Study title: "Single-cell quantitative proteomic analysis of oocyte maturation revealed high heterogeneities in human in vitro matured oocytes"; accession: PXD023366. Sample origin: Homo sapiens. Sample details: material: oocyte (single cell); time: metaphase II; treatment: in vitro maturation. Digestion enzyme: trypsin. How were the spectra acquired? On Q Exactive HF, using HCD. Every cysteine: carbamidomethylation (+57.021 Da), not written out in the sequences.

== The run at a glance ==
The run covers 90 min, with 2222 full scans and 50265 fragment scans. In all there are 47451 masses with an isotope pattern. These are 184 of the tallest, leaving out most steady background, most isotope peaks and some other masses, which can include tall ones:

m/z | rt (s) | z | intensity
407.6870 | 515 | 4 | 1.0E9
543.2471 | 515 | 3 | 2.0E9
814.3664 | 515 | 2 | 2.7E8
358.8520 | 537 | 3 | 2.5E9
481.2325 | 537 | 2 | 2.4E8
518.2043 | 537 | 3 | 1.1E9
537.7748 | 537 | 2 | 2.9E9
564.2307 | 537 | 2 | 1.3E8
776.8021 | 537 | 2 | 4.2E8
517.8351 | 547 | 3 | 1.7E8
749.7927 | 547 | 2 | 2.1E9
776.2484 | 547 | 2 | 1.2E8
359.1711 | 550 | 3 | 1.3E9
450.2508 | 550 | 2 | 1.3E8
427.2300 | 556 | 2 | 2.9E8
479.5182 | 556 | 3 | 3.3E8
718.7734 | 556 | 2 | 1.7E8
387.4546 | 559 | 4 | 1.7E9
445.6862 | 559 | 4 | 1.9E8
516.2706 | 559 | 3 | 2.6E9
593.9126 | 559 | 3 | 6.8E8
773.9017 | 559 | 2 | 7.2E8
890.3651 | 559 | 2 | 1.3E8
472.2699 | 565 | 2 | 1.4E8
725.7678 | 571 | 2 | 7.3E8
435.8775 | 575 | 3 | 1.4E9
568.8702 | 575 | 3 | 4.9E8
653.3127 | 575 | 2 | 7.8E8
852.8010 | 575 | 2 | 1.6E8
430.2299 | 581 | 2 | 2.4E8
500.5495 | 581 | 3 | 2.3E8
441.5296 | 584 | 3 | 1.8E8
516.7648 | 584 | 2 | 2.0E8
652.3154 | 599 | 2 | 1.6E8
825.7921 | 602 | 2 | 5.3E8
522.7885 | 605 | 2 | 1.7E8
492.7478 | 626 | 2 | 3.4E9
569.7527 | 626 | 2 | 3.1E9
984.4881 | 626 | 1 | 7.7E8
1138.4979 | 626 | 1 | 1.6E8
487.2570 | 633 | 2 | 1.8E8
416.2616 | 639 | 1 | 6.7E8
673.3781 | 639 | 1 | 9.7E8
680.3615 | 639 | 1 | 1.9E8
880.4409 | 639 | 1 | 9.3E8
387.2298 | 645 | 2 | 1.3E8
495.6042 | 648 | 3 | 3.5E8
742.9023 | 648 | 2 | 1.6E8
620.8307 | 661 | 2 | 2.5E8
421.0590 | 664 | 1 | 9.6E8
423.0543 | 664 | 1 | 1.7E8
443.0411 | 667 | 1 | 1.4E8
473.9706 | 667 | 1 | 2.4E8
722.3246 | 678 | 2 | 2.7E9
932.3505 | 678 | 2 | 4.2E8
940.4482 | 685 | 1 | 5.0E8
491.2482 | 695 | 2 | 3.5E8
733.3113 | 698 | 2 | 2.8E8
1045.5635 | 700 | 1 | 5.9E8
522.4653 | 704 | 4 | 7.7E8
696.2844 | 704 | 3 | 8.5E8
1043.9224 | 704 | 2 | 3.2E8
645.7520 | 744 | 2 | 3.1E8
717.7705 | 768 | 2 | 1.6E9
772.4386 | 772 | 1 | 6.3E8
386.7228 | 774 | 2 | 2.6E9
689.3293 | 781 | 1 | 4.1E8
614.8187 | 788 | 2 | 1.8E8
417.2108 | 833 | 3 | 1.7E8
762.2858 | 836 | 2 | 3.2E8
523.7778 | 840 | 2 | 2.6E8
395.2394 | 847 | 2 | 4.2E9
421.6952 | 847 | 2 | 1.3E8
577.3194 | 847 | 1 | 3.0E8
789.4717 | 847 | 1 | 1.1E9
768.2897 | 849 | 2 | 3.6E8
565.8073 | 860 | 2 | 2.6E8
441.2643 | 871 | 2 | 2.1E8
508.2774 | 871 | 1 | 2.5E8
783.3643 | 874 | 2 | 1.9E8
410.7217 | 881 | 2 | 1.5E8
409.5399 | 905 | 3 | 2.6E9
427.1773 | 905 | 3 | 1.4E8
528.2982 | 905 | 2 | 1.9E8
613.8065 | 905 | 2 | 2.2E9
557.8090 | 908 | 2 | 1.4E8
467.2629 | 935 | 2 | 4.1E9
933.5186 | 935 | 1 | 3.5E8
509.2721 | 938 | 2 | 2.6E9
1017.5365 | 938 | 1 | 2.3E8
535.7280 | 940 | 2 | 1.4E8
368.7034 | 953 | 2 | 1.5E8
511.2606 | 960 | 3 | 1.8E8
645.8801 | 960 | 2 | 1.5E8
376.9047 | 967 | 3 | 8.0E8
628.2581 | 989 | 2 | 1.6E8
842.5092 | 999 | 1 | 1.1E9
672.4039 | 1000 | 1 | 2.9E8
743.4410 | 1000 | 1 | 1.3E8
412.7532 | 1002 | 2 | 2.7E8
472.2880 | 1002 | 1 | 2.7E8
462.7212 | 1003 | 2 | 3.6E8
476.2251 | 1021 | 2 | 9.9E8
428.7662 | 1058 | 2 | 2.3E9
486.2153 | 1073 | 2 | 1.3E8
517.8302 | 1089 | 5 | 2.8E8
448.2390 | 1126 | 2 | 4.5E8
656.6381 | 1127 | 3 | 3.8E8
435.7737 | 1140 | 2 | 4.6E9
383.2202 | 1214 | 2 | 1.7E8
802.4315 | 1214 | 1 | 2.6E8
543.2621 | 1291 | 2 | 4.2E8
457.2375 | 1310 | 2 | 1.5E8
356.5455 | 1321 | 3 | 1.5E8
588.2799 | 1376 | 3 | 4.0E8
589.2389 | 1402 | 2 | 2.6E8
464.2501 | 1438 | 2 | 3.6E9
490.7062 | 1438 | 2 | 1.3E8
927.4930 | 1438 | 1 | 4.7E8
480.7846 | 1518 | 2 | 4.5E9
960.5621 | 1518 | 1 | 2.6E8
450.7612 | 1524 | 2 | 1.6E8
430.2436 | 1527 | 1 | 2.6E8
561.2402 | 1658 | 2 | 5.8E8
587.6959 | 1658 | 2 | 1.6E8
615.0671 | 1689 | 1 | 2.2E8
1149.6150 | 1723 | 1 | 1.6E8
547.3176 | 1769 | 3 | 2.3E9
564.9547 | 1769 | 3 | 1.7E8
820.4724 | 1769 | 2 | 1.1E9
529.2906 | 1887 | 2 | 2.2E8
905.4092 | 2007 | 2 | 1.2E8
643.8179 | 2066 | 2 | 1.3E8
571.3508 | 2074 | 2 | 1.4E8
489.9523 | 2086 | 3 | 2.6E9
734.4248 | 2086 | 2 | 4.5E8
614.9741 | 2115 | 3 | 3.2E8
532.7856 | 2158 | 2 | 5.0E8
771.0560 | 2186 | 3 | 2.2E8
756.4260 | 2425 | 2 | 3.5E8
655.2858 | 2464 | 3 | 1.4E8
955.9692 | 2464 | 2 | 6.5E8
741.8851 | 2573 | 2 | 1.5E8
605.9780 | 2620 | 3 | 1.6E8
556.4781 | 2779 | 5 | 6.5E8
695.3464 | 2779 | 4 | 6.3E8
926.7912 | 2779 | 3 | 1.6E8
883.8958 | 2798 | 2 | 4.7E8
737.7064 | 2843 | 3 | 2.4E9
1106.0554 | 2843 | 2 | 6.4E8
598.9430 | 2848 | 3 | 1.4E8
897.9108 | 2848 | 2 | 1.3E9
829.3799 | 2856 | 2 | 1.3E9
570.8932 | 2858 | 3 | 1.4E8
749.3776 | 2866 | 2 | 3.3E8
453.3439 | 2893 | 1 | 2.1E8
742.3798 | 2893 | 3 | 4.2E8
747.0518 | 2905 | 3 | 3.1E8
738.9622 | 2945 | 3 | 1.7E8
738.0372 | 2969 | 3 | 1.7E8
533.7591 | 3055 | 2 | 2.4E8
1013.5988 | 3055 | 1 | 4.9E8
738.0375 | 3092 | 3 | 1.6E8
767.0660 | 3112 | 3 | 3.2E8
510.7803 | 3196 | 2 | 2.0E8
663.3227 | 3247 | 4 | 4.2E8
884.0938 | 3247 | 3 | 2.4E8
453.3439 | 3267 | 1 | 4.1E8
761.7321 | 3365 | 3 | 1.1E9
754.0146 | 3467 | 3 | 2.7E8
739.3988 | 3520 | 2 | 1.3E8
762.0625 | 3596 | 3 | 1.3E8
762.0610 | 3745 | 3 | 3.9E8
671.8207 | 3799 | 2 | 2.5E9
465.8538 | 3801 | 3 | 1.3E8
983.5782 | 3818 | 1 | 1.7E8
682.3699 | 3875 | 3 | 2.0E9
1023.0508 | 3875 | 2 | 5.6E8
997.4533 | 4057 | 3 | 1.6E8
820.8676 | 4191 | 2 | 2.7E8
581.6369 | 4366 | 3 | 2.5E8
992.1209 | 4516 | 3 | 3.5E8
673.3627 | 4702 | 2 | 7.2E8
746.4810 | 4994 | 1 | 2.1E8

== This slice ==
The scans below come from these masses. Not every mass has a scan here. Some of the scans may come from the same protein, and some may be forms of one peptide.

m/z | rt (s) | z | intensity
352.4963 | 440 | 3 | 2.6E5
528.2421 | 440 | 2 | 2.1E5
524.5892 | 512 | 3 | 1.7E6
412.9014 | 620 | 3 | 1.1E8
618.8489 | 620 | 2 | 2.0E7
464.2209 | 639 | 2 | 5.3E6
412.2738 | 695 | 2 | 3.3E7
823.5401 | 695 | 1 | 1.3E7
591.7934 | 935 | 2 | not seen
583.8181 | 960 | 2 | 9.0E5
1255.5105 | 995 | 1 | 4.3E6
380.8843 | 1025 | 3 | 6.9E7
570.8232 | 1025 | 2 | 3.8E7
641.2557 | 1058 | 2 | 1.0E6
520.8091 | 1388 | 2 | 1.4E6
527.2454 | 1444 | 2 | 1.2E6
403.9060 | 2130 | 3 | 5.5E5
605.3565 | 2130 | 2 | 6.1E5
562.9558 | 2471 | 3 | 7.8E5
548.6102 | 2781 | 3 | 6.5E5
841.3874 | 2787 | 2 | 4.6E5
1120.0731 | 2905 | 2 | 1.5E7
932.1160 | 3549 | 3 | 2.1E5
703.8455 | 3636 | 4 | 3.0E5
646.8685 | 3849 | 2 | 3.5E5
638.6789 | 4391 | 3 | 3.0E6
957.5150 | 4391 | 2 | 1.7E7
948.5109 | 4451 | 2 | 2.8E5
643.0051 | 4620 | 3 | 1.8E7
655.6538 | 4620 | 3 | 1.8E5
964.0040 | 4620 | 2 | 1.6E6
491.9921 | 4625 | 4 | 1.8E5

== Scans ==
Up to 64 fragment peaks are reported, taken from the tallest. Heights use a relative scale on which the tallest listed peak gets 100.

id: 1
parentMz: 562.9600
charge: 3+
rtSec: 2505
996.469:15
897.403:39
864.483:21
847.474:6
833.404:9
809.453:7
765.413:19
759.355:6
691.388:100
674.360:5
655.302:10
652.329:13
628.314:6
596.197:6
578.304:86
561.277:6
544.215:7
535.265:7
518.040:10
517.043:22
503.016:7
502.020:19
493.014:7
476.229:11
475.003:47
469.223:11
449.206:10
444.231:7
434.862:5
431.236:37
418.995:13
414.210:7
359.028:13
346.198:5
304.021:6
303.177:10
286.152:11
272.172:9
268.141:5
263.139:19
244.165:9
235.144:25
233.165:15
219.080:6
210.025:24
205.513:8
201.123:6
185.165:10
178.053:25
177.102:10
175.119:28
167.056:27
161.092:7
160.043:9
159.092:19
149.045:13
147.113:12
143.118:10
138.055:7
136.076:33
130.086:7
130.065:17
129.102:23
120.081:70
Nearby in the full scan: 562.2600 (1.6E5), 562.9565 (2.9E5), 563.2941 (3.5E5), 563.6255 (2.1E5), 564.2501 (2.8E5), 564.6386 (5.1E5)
Peak assignments:
y1	175.119
y2	303.177
y3	431.236
y4	578.304
y5	691.388
y5^2	346.198
y7	847.474
b2	219.080
b4	469.223
b5	655.302
b8	897.403
b8^2	449.206
b9	996.469
y2-NH3	286.152
y3-NH3	414.210
y4-NH3	561.277
y5-NH3	674.360
b8-CH4SO	833.404
immonium F	120.081
immonium W	159.092
Proposed peptide: AM[Oxidation]LHWANGVLFQQR, probability 99%
Source protein: NACHT, LRR and PYD domains-containing protein 13 (NLRP13, Q86W25)

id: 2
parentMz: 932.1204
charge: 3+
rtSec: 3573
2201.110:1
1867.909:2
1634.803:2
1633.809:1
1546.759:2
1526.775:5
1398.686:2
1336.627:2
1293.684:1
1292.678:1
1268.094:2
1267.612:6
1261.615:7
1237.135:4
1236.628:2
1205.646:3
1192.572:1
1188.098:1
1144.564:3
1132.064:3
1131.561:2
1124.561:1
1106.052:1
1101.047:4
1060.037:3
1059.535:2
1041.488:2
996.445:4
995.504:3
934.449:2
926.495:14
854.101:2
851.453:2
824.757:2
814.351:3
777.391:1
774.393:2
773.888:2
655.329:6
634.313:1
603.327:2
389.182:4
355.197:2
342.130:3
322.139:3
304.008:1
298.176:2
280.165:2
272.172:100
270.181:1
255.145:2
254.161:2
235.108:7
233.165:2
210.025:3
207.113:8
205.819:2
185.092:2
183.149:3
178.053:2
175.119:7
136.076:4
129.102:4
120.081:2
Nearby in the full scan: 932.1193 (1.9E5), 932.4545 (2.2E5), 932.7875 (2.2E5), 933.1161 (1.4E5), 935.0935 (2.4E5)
Peak assignments:
y1	175.119
y7	814.351
y9	1041.488
y21^2	1132.064
y23^2	1267.612
b14^2	777.391
b17	1867.909
b17^2	934.449
a2	233.165
immonium F	120.081
Proposed peptide: FLCE[Dehydrated]ALGRPDGNLQSLNLSGCSFTR, probability 35%
Source protein: NACHT, LRR and PYD domains-containing protein 13 (NLRP13, Q86W25), if the peptide is right

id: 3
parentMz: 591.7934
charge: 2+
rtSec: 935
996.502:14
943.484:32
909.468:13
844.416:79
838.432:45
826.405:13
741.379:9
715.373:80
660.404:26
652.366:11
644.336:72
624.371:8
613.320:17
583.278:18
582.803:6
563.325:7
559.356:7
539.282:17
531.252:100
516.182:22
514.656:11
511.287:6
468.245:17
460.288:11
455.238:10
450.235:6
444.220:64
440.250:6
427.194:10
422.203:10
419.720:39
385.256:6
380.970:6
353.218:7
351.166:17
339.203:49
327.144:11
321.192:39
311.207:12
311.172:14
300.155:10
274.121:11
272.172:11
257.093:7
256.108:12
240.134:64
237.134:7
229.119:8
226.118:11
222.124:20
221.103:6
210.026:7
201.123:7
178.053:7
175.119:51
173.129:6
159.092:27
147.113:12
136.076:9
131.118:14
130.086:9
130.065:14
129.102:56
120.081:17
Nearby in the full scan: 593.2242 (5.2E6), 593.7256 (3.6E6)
Peak assignments:
y1	175.119
y2	272.172
y5	613.320
y6	741.379
y7	838.432
y7^2	419.720
y8	909.468
y8^2	455.238
y9	996.502
b2	274.121
b2-H2O	256.108
b3-H2O	327.144
precursor-NH3^2	583.278
immonium F	120.081
immonium W	159.092
Proposed peptide: WSAPQGHFPR, probability 99%
Source protein: NACHT, LRR and PYD domains-containing protein 13 (NLRP13, Q86W25)

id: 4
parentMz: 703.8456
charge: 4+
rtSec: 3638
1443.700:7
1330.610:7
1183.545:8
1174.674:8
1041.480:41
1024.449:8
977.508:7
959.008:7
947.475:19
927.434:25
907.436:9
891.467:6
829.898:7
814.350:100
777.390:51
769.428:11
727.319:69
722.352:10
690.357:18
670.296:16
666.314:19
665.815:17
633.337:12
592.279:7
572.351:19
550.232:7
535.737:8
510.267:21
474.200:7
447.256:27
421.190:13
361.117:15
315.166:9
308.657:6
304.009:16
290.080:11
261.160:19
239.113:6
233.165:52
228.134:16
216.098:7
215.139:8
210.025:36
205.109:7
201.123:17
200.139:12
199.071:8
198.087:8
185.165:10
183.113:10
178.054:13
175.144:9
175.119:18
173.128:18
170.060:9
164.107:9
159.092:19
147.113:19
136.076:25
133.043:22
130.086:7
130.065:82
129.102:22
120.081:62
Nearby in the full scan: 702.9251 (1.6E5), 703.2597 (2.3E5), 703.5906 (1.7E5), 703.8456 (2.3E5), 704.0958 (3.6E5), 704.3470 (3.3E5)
Peak assignments:
y1	175.119
y4	510.267
y5	670.296
y6	727.319
y7	814.350
y8	927.434
y9	1041.480
b2	261.160
b3	421.190
b4	550.232
b8	947.475
b12	1330.610
b12^2	665.815
b13	1443.700
b13^2	722.352
b15^2	829.898
y9-NH3	1024.449
a2	233.165
int SL-CO	173.128
int SL-H2O	183.113
int QS-H2O	198.087
int NL-CO	200.139
int SL	201.123
int QS	216.098
int NL	228.134
int CE	290.080
int SLN	315.166
int CEA	361.117
int LCEA	474.200
immonium F	120.081
immonium C(cam)	133.043
b12^2 13C	666.314
Proposed peptide: FLCEALGRPDGNLQSLNLSGCSFTR, probability 99%
Source protein: NACHT, LRR and PYD domains-containing protein 13 (NLRP13, Q86W25)

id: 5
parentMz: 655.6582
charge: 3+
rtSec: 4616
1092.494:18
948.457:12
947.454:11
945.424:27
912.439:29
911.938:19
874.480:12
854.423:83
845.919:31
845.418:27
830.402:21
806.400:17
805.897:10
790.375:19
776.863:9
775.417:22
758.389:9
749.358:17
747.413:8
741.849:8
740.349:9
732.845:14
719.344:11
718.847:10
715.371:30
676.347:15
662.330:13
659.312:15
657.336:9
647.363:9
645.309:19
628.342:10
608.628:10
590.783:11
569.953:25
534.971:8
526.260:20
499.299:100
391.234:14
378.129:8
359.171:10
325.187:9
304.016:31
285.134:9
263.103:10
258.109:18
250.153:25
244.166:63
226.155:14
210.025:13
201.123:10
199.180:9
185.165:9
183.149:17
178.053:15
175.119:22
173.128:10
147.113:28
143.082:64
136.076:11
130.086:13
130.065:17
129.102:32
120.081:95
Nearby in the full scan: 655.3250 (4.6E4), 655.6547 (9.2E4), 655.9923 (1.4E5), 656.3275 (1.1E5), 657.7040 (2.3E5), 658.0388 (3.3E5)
Peak assignments:
y1	147.113
y2	244.166
y3	391.234
y5	657.336
y12^2	749.358
y13^2	805.897
y14^2	854.423
y14^3	569.953
y15^2	911.938
y16^2	947.454
b2	143.082
b3	258.109
y1-H2O	129.102
y1-NH3	130.086
y2-H2O	226.155
y12-H2O^2	740.349
y14-H2O^2	845.418
y14-NH3^2	845.919
b9-NH3	912.439
int LS-CO	173.128
int LS	201.123
int HF	285.134
int PLN	325.187
immonium F	120.081
y13^2 13C	806.400
Proposed peptide: AADPLNLSFLLDEHFPK + a potassium ion in place of a proton (+37.956 Da) (site open), probability 90%
Source protein: NACHT, LRR and PYD domains-containing protein 13 (NLRP13, Q86W25)

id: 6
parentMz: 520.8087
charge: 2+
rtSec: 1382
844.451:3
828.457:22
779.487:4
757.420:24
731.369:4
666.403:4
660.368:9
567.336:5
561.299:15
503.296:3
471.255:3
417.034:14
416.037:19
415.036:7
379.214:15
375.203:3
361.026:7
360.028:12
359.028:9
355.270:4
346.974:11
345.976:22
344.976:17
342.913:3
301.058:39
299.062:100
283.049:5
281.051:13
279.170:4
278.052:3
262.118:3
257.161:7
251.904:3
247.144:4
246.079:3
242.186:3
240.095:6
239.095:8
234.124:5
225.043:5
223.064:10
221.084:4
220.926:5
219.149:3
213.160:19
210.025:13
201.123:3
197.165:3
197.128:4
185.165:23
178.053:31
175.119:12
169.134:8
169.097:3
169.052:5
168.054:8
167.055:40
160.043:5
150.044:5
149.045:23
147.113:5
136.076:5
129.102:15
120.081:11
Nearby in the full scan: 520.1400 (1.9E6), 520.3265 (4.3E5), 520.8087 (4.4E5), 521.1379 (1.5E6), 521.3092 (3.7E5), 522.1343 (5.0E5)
Peak assignments:
y1	175.119
y5	561.299
y6	660.368
y7	757.420
y7^2	379.214
y8	828.457
b2	213.160
a2	185.165
Proposed peptide: VIAPVGESLR, probability 99%
Source protein: DnaJ homolog subfamily C member 15 (DNAJC15, Q9Y5T4)

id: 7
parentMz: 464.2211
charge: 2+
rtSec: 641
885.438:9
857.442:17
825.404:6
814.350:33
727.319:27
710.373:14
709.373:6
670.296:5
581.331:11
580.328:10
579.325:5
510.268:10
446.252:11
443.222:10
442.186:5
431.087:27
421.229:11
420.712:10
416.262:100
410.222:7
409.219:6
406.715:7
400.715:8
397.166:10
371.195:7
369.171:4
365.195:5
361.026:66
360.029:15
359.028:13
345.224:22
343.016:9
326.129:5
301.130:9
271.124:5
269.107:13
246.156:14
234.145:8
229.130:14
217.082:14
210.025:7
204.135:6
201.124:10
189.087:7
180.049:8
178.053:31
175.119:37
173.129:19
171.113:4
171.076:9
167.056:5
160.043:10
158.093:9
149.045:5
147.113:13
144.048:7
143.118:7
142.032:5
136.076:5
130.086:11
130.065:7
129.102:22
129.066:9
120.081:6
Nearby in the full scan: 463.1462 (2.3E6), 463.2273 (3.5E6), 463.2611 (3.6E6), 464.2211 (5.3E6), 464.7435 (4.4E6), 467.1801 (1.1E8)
Relative to scan 4, the neutral mass is about 1884.93 Da lighter. The peaks in common include that scan's y1, y4, y5, y6 and y7.
Peak assignments:
y1	175.119
y4	510.268
y5	670.296
y6	727.319
y7	814.350
b2	201.124
y1-NH3	158.093
a2	173.129
immonium F	120.081
Proposed peptide: LSGCSFTR, probability 99%
Source protein: NACHT, LRR and PYD domains-containing protein 13 (NLRP13, Q86W25)

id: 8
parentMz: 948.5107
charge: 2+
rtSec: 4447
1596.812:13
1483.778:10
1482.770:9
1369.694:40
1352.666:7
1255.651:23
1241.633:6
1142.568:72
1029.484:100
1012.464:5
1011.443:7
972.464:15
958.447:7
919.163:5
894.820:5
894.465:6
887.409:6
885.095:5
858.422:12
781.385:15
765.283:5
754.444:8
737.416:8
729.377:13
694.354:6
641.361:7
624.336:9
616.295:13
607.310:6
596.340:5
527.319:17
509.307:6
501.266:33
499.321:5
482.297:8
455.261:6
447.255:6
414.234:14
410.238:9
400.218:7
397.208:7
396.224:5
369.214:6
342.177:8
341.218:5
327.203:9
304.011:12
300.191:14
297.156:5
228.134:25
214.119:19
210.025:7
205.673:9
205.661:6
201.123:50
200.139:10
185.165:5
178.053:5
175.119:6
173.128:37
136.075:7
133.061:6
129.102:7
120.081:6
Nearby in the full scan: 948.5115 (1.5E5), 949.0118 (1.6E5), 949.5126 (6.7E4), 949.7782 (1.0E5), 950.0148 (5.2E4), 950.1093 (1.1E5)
Peak assignments:
y4	400.218
y5	501.266
y6	616.295
y7	729.377
y8	858.422
y9	972.464
y10	1029.484
y11	1142.568
y12	1255.651
y13	1369.694
y14	1482.770
y15	1596.812
b2	201.123
b3	300.191
b4	414.234
b5	527.319
b6	641.361
b7	754.444
y1-H2O	129.102
y10-NH3	1012.464
y13-NH3	1352.666
b4-H2O	396.224
b4-NH3	397.208
b5-H2O	509.307
b6-NH3	624.336
b7-NH3	737.416
a2	173.128
a5	499.321
int NL-CO	200.139
int VN	214.119
int NL	228.134
int LVN	327.203
int LNL	341.218
int NLN	342.177
int NLNL	455.261
y14 13C	1483.778
Proposed peptide: SLVNLNLLGNELDTD[Dehydrated]GVK, probability 75%; alternatively SLVNLNLLGNELDT[Dehydrated]DGVK, probability 10%
The peaks do not settle the modification site.
Source protein: NACHT, LRR and PYD domains-containing protein 13 (NLRP13, Q86W25)

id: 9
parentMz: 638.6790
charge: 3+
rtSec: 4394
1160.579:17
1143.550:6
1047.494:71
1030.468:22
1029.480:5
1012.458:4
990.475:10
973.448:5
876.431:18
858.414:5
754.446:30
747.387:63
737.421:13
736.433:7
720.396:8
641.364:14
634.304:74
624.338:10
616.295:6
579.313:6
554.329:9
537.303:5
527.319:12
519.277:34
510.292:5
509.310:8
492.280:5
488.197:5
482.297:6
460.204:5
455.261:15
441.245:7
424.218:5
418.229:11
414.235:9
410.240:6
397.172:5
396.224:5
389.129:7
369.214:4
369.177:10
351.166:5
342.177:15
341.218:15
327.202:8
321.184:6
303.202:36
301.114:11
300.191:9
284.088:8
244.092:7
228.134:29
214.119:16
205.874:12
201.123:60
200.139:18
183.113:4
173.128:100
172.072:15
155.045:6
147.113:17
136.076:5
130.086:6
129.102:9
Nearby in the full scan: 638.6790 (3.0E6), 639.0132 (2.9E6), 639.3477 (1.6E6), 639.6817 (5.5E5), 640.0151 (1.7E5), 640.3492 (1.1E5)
Peak assignments:
y1	147.113
y3	303.202
y4	418.229
y5	519.277
y6	634.304
y7	747.387
y8	876.431
y9	990.475
y10	1047.494
y11	1160.579
b2	201.123
b3	300.191
b4	414.235
b5	527.319
b6	641.364
b7	754.446
y1-H2O	129.102
y1-NH3	130.086
y6-H2O	616.295
y8-H2O	858.414
y9-NH3	973.448
y10-H2O	1029.480
y10-NH3	1030.468
y11-NH3	1143.550
b2-H2O	183.113
b4-H2O	396.224
b5-H2O	509.310
b5-NH3	510.292
b6-NH3	624.338
b7-H2O	736.433
b7-NH3	737.421
a2	173.128
int GN	172.072
int NL-CO	200.139
int VN	214.119
int NL	228.134
int NE	244.092
int GNE	301.114
int LVN	327.202
int LNL	341.218
int NLN	342.177
int DTDG	389.129
int VNLN	441.245
int NLNL	455.261
Proposed peptide: SLVNLNLLGNELDTDGVK, probability 99%
Source protein: NACHT, LRR and PYD domains-containing protein 13 (NLRP13, Q86W25)

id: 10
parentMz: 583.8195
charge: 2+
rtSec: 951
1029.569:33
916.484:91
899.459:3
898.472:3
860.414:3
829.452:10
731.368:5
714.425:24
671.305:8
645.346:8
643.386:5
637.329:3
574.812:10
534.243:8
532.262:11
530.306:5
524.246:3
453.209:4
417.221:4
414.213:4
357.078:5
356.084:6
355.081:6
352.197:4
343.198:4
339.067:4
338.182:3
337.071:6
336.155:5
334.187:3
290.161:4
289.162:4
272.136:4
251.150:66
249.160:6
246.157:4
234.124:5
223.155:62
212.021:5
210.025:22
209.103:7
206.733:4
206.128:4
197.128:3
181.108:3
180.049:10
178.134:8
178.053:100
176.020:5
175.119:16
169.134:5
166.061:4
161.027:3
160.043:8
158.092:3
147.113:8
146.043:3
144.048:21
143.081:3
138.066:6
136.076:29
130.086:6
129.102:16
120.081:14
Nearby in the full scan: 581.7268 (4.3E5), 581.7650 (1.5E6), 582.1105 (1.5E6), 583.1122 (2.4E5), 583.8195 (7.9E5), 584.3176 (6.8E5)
Peak assignments:
y1	175.119
y2	289.162
y3	417.221
y4	530.306
y5	643.386
y6	714.425
y7	829.452
y8	916.484
y9	1029.569
b2	251.150
b3	338.182
b4	453.209
b5	524.246
b6	637.329
y1-NH3	158.092
y2-NH3	272.136
y8-H2O	898.472
y8-NH3	899.459
a2	223.155
precursor-H2O^2	574.812
Proposed peptide: HLSDALLQNR, probability 99%
Source protein: NACHT, LRR and PYD domains-containing protein 13 (NLRP13, Q86W25)

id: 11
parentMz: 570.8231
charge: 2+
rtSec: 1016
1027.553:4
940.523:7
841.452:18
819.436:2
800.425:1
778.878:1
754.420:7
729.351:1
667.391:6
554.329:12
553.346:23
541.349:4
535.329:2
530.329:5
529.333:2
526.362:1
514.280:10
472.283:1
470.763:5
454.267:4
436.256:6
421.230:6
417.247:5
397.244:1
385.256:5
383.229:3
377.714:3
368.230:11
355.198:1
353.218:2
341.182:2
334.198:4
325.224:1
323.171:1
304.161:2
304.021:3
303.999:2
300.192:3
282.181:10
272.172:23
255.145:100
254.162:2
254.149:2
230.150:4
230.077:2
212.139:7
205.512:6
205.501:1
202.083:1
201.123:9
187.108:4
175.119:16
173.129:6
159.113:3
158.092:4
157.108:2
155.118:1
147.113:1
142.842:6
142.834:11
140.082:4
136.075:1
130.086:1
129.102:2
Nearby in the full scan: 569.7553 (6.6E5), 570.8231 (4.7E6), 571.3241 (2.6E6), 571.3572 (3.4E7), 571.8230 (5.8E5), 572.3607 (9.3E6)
Peak assignments:
y1	175.119
y2	304.161
y3	417.247
y4	530.329
y5	667.391
y5^2	334.198
y6	754.420
y6^2	377.714
y7	841.452
y7^2	421.230
y8	940.523
y8^2	470.763
y9	1027.553
y9^2	514.280
b2	201.123
b3	300.192
y1-H2O	157.108
y1-NH3	158.092
b3-H2O	282.181
a2	173.129
Proposed peptide: LSVSSHILER, probability 99%
Source protein: NACHT, LRR and PYD domains-containing protein 13 (NLRP13, Q86W25)

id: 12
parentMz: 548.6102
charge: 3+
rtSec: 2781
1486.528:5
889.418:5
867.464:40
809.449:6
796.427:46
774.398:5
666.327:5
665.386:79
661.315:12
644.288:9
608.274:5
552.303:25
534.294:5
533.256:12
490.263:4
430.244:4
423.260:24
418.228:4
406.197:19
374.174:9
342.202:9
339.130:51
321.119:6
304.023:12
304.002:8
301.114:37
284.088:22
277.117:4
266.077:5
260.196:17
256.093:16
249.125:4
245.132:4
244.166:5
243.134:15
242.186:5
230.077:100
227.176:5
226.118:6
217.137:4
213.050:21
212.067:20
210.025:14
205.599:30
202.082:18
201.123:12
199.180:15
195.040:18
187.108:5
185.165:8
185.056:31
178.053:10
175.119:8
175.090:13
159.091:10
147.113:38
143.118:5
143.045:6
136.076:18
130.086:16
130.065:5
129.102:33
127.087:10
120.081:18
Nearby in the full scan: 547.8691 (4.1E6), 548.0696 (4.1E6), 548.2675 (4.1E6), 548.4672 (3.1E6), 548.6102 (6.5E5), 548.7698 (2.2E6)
Peak assignments:
y1	147.113
y4	418.228
y5	533.256
y6	661.315
y7	774.398
y8	889.418
b2	227.176
b3	342.202
y1-H2O	129.102
y1-NH3	130.086
y6-NH3	644.288
a2	199.180
Proposed peptide: ILDLGENDLQDDGVK, probability 90%
Source protein: NACHT, LRR and PYD domains-containing protein 13 (NLRP13, Q86W25)
Likely co-fragmented peptide: DNAMLEYLK, 2+, precursor 548.77. Ions: b2 230.077, y2 260.196, b3 301.114, y3 423.260, y4 552.303, y5 665.386, y6 796.427, y7 867.464

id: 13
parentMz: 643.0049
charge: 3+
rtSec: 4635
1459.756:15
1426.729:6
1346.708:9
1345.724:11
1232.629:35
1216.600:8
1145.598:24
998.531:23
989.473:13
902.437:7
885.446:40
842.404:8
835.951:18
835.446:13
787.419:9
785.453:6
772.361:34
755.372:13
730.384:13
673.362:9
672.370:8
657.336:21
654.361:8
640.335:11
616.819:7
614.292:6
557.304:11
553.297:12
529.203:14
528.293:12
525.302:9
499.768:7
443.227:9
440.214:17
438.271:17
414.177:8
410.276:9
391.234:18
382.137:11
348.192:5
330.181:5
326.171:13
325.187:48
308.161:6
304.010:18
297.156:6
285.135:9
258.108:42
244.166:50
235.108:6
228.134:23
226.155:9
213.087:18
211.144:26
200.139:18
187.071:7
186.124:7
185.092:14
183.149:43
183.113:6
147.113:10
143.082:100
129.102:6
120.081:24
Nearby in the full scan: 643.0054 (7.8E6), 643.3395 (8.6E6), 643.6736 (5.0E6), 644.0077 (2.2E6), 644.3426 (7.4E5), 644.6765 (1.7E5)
Against scan 5, this peptide measures about 37.96 Da lighter. The peaks in common include scan 5's b2, b3, y1, y2, y3 and y5. Shifted by that mass, divided by the ion's charge: that scan's y12^2 to 730.384, y14^2 to 835.446, y14^3 to 557.304.
Peak assignments:
y1	147.113
y2	244.166
y3	391.234
y4	528.293
y5	657.336
y6	772.361
y7	885.446
y7^2	443.227
y8	998.531
y8^2	499.768
y9	1145.598
y10	1232.629
y10^2	616.819
y11	1345.724
y11^2	673.362
y12	1459.756
y12^2	730.384
y14^2	835.446
y14^3	557.304
b2	143.082
b3	258.108
y1-H2O	129.102
y2-H2O	226.155
int PL-CO	183.149
int DP-CO	185.092
int AD	187.071
int LN-CO	200.139
int PL	211.144
int DP	213.087
int LN	228.134
int SF	235.108
int HF	285.135
int PLN	325.187
int DPL	326.171
int LSF-H2O	330.181
int LSF	348.192
int DEH	382.137
int EHF	414.177
int PLNL	438.271
int DPLN	440.214
int PLNLS	525.302
int DEHF	529.203
int PLNLSF	672.370
immonium F	120.081
y14^2 13C	835.951
Proposed peptide: AADPLNLSFLLDEHFPK, probability 99%
Source protein: NACHT, LRR and PYD domains-containing protein 13 (NLRP13, Q86W25)

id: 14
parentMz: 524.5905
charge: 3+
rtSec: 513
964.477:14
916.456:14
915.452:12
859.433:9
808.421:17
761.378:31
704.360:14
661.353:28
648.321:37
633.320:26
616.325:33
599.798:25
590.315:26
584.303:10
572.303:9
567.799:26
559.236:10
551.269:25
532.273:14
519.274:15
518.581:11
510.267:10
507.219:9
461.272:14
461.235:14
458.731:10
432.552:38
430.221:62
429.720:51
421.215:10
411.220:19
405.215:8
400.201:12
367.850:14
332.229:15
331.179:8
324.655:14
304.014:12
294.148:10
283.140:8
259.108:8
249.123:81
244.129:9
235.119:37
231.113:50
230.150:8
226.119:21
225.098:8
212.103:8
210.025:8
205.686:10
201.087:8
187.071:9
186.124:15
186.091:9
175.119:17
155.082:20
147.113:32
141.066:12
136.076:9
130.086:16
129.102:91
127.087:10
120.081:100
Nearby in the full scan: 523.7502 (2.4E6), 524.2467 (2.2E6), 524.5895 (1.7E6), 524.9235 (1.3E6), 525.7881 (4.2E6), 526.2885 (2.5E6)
Peak assignments:
y1	147.113
y2	294.148
y5^2	324.655
y8	964.477
y9^2	551.269
y10^2	599.798
y10^3	400.201
y11^2	648.321
y11^3	432.552
y1-H2O	129.102
y1-NH3	130.086
y2-CH4SO	230.150
y5-CH4SO	584.303
y7-H2O	859.433
y7-H2O^2	430.221
y9-CH4SO^2	519.274
y10-CH4SO^2	567.799
y11-CH4SO^2	616.325
b2-H2O	259.108
a2	249.123
precursor-H2O^3	518.581
immonium F	120.081
Proposed peptide: EFPPHSTKPQEM[Oxidation]K, probability 99%
Source protein: NACHT, LRR and PYD domains-containing protein 13 (NLRP13, Q86W25)
Likely co-fragmented peptide: MGPGATAGGAEK, 2+, precursor 523.75. Ions: y5 461.235, y6 532.273, y7 633.320, y8 704.360, y9 761.378, y11 915.452

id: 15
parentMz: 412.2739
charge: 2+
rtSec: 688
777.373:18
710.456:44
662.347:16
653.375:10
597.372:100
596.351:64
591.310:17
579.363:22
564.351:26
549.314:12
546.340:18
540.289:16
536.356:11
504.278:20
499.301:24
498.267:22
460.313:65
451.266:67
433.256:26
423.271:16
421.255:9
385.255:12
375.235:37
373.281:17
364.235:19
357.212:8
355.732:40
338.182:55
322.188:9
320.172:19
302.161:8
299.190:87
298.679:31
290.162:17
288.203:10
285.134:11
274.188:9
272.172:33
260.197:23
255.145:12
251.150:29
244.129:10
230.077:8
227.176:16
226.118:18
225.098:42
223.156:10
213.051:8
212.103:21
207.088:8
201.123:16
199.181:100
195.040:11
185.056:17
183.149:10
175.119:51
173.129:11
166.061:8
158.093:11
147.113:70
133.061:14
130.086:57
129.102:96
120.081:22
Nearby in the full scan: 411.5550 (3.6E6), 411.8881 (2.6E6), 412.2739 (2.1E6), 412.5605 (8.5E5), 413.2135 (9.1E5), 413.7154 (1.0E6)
Peak assignments:
y1	147.113
y2	260.197
y3	373.281
y4	460.313
y5	597.372
y5^2	299.190
y6	710.456
y6^2	355.732
b2	227.176
b3	364.235
b4	451.266
b5	564.351
y1-H2O	129.102
y1-NH3	130.086
y5-H2O	579.363
b4-H2O	433.256
b5-H2O	546.340
a2	199.181
a4	423.271
a5	536.356
int SL-CO	173.129
int SL	201.123
int HS-H2O	207.088
int LH-CO	223.156
int HS	225.098
int LH	251.150
int LHS-H2O	320.172
int LHS	338.182
Proposed peptide: ILHSLLK, probability 95%
Source protein: NACHT, LRR and PYD domains-containing protein 13 (NLRP13, Q86W25) (or a close relative)
Likely co-fragmented peptide: VDKLDASESLR, 3+, precursor 411.55. Ions: y1 175.119, y2 288.203, y3 375.235, y4 504.278, y5 591.310, y6 662.347, y7 777.373

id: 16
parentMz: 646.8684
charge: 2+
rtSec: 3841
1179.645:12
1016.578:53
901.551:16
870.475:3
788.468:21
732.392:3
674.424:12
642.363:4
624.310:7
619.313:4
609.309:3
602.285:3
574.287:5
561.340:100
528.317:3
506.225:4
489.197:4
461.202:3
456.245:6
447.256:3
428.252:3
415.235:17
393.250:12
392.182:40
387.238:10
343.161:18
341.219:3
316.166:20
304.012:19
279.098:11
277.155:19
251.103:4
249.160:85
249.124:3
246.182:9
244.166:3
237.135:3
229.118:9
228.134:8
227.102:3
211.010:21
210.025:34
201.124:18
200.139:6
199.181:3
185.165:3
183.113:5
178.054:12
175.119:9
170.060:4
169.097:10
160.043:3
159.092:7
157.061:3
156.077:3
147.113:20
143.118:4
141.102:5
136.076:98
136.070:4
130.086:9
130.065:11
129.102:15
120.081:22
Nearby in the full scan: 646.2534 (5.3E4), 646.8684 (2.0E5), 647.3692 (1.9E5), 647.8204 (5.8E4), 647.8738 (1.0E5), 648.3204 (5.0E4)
Peak assignments:
y1	147.113
y2	246.182
y3	393.250
y5	561.340
y6	674.424
y7	788.468
y8	901.551
y9	1016.578
y10	1179.645
b2	277.155
b3	392.182
b5	619.313
b6	732.392
y1-H2O	129.102
y1-NH3	130.086
y4-NH3	447.256
b5-NH3	602.285
a2	249.160
int PA-CO	141.102
int PA	169.097
int LN-CO	200.139
int DL-CO	201.124
int LN	228.134
int DL	229.118
int YD-CO	251.103
int YD	279.098
int PAF	316.166
int LNI	341.219
int DLN	343.161
int PAFV	415.235
int DLNI	456.245
int YDLN	506.225
immonium F	120.081
immonium Y	136.076
Proposed peptide: IYDLNIPAFVK, probability 99%
Source protein: Cytoplasmic protein NCK2 (NCK2, O43639)

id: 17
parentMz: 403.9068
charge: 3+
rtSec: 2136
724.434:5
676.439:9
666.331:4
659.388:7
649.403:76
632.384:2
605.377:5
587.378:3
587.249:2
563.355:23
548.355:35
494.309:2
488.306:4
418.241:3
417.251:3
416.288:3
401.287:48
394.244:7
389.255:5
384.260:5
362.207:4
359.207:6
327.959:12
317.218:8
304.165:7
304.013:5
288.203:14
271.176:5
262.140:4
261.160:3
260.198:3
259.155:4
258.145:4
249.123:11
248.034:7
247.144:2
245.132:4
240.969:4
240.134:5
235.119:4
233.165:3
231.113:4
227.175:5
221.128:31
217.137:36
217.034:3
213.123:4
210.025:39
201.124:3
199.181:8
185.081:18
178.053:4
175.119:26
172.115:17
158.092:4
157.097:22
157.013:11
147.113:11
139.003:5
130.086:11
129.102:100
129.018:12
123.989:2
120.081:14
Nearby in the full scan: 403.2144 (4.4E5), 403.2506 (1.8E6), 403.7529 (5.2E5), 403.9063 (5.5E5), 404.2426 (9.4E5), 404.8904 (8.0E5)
Peak assignments:
y1	147.113
y2	262.140
y4	488.306
y5	587.378
y6	724.434
b2	245.132
b7^2	418.241
y1-H2O	129.102
y1-NH3	130.086
a2	217.137
Proposed peptide: MLLQHVLLDK, probability 90%
Source protein: NACHT, LRR and PYD domains-containing protein 13 (NLRP13, Q86W25)
Likely co-fragmented peptide: GVTFLLR, 2+, precursor 403.25. Ions: b2 157.097, y1 175.119, b3 258.145, y2 288.203, y3 401.287, y4 548.355, y5 649.403

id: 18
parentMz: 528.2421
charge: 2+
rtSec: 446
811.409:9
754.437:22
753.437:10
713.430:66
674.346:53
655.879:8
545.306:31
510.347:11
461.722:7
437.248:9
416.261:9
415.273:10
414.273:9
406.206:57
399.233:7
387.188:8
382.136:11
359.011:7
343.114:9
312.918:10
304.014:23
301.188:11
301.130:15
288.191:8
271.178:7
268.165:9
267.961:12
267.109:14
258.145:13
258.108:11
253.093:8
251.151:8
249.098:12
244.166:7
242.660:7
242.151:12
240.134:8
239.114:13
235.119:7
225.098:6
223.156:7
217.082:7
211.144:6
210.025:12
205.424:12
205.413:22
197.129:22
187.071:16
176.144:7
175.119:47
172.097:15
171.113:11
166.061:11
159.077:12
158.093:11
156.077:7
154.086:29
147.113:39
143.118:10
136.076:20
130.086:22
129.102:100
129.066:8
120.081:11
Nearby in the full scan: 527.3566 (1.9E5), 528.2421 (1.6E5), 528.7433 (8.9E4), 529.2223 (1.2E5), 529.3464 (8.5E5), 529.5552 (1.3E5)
Peak assignments:
y1	175.119
y3	416.261
y4	545.306
y5	674.346
y6	811.409
y6^2	406.206
b3	382.136
y1-NH3	158.093
y3-NH3	399.233
y7-H2O^2	461.722
a2	217.082
Proposed peptide: DEHEELQR, probability 98%
Source protein: NACHT, LRR and PYD domains-containing protein 13 (NLRP13, Q86W25)

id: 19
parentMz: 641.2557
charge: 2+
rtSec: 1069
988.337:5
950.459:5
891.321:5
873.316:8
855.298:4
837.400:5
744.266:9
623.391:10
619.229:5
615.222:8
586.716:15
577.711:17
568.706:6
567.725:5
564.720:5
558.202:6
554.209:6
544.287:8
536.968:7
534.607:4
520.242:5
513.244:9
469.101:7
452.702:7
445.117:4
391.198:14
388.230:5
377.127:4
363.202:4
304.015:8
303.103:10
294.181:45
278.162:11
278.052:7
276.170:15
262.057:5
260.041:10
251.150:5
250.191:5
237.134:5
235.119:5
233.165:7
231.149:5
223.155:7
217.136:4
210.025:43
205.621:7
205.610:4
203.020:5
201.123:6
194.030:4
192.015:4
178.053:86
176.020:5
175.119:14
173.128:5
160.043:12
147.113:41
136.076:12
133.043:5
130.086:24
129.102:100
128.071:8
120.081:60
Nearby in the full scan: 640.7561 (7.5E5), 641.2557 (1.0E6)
Peak assignments: no ion series assigned
Proposed peptide: no reliable match

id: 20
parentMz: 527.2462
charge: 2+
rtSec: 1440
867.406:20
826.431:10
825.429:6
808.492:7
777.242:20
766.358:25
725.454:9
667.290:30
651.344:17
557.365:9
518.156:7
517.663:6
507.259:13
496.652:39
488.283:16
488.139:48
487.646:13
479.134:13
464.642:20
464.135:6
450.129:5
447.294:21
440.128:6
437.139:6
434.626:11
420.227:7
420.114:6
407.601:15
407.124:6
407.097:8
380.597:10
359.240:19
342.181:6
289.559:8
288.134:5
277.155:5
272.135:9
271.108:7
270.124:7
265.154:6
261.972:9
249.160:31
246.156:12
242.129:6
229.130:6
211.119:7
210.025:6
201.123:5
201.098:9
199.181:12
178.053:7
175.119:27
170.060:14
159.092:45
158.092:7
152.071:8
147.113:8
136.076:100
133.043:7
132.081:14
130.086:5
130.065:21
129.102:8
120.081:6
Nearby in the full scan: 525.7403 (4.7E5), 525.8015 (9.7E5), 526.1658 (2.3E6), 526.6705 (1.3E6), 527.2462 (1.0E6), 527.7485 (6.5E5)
Peak assignments:
y1	147.113
y3	420.227
y4	507.259
y5	667.290
y6	766.358
y7	867.406
b2	288.134
y1-H2O	129.102
y1-NH3	130.086
b2-H2O	270.124
immonium C(cam)	133.043
immonium W	159.092
Proposed peptide: WTVCSCLK, probability 99%
Source protein: NACHT, LRR and PYD domains-containing protein 13 (NLRP13, Q86W25)

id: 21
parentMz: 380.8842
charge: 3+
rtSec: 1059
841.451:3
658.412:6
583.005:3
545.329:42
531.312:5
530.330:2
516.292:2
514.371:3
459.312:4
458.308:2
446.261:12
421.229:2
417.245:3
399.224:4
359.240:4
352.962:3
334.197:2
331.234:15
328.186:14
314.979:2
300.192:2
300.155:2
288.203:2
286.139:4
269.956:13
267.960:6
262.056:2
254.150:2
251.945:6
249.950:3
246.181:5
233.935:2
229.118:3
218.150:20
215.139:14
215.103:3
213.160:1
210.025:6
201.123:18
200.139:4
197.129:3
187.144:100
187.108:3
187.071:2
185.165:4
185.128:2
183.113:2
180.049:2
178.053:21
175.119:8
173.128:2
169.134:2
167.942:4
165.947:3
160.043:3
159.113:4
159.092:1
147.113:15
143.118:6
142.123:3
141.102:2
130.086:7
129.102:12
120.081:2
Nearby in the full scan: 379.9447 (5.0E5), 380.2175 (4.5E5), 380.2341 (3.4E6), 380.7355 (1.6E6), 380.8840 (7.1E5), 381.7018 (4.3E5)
Same neutral mass as scan 11, in a different charge state. Shared peaks include scan 11's b2, b3, y1, y3, y4, y5^2, y7 and y7^2.
Peak assignments:
y1	175.119
y3	417.245
y4	530.330
y5^2	334.197
y7	841.451
y7^2	421.229
b2	201.123
b3	300.192
b2-H2O	183.113
a2	173.128
Proposed peptide: LSVSSHILER, probability 90%
Source protein: NACHT, LRR and PYD domains-containing protein 13 (NLRP13, Q86W25)

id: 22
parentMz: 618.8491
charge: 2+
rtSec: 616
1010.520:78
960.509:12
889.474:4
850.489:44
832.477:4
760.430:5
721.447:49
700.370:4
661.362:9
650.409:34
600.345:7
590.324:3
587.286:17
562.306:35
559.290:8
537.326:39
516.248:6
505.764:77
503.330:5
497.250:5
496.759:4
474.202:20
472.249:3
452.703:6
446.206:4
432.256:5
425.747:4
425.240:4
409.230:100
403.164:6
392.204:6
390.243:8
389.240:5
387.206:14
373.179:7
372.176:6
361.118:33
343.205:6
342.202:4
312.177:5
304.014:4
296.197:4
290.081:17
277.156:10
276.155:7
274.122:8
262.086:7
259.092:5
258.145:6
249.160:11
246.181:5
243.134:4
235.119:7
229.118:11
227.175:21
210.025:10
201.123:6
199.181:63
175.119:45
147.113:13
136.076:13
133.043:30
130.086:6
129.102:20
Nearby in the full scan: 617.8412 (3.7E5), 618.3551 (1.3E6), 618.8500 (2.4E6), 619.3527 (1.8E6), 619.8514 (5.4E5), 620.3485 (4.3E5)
Peak assignments:
y1	175.119
y2	312.177
y3	409.230
y4	537.326
y5	650.409
y6	721.447
y7	850.489
y7^2	425.747
y8	1010.520
y8^2	505.764
y9^2	562.306
b2	227.175
b3	387.206
b4	516.248
b5	587.286
b6	700.370
y3-NH3	392.204
y7-H2O	832.477
y8-H2O^2	496.759
y8-NH3^2	497.250
a2	199.181
a5	559.290
int PH	235.119
int CE-CO	262.086
int LC	274.122
int CE	290.081
int CEA	361.118
int LCE	403.164
int LCEA	474.202
immonium C(cam)	133.043
Proposed peptide: LLCEALKPHR, probability 99%
Source protein: NACHT, LRR and PYD domains-containing protein 13 (NLRP13, Q86W25)

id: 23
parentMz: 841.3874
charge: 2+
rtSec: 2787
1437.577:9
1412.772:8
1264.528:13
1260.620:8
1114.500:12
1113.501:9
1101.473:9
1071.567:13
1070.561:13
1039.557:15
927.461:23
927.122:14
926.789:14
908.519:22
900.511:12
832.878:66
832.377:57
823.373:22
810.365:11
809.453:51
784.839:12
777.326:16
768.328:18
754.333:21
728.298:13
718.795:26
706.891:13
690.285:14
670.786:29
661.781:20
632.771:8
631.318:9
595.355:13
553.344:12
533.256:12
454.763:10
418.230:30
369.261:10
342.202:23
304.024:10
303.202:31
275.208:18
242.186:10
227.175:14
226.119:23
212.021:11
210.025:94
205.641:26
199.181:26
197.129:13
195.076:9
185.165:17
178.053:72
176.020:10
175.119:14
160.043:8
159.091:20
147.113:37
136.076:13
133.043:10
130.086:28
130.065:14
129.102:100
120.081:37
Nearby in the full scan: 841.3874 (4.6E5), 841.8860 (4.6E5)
Against scan 12, this peptide measures about 37.95 Da heavier. Shared peaks include that scan's b2, b3, y1, y4 and y5.
Peak assignments:
y1	147.113
y3	303.202
y4	418.230
y5	533.256
y12^2	670.786
y13^2	728.298
y14^2	784.839
b2	227.175
b3	342.202
y1-H2O	129.102
y1-NH3	130.086
y12-H2O^2	661.781
y13-H2O	1437.577
a2	199.181
precursor-H2O^2	832.377
precursor-NH3^2	832.878
Proposed peptide: ILDLGENDLQDDGVK with a potassium ion in place of a proton (+37.956 Da); the site is not settled, probability 90%
Source protein: NACHT, LRR and PYD domains-containing protein 13 (NLRP13, Q86W25)

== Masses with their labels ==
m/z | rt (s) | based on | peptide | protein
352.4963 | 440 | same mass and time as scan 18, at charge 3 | DEHEELQR | NLRP13
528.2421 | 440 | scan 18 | DEHEELQR | NLRP13
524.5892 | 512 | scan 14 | EFPPHSTKPQEM[Oxidation]K | NLRP13
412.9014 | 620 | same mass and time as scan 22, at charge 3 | LLCEALKPHR | NLRP13
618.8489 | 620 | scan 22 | LLCEALKPHR | NLRP13
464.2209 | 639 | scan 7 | LSGCSFTR | NLRP13
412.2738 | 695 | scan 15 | ILHSLLK | NLRP13 (or a close relative)
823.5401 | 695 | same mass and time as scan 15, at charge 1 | ILHSLLK | NLRP13 (or a close relative)
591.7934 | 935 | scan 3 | WSAPQGHFPR | NLRP13
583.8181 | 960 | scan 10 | HLSDALLQNR | NLRP13
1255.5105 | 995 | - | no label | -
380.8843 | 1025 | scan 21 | LSVSSHILER | NLRP13
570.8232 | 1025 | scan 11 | LSVSSHILER | NLRP13
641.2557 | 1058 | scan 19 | no label | -
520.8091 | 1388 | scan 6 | VIAPVGESLR | DNAJC15
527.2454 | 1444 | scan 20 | WTVCSCLK | NLRP13
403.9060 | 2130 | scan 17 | MLLQHVLLDK | NLRP13
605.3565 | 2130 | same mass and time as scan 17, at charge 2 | MLLQHVLLDK | NLRP13
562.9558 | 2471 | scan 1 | AM[Oxidation]LHWANGVLFQQR | NLRP13
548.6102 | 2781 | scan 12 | ILDLGENDLQDDGVK | NLRP13
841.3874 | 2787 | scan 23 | ILDLGENDLQDDGVK and a potassium ion in place of a proton (+37.956 Da), position not fixed by the fragments | NLRP13
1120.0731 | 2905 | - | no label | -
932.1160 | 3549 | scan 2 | FLCE[Dehydrated]ALGRPDGNLQSLNLSGCSFTR (only a guess) | NLRP13, if the peptide is right
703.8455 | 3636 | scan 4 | FLCEALGRPDGNLQSLNLSGCSFTR | NLRP13
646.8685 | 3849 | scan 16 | IYDLNIPAFVK | NCK2
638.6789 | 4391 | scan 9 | SLVNLNLLGNELDTDGVK | NLRP13
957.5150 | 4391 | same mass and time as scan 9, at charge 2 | SLVNLNLLGNELDTDGVK | NLRP13
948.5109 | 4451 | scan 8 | SLVNLNLLGNELDTD[Dehydrated]GVK (site uncertain) | NLRP13
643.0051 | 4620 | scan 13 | AADPLNLSFLLDEHFPK | NLRP13
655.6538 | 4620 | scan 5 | AADPLNLSFLLDEHFPK plus a potassium ion in place of a proton (+37.956 Da), site not determined | NLRP13
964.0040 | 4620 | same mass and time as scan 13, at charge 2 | AADPLNLSFLLDEHFPK | NLRP13
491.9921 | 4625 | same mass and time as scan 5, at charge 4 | AADPLNLSFLLDEHFPK, carrying a potassium ion in place of a proton (+37.956 Da) at an undetermined site | NLRP13

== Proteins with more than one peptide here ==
- Scans 1, 3, 4, 5, 7, 8, 9, 10, 11, 12, 13, 14, 15, 17, 18, 20, 21, 22 and 23: 15 peptides of NACHT, LRR and PYD domains-containing protein 13 (NLRP13, Q86W25). These scans cover residues 45-54, 62-78, 210-217, 248-261, 344-350, 429-436, 555-577, 689-698, 886-895, 914-938, 956-980 and 1009-1026 of its 1043 residues. 1 of the peptides could also come from a close relative. Scan 2 may belong here too.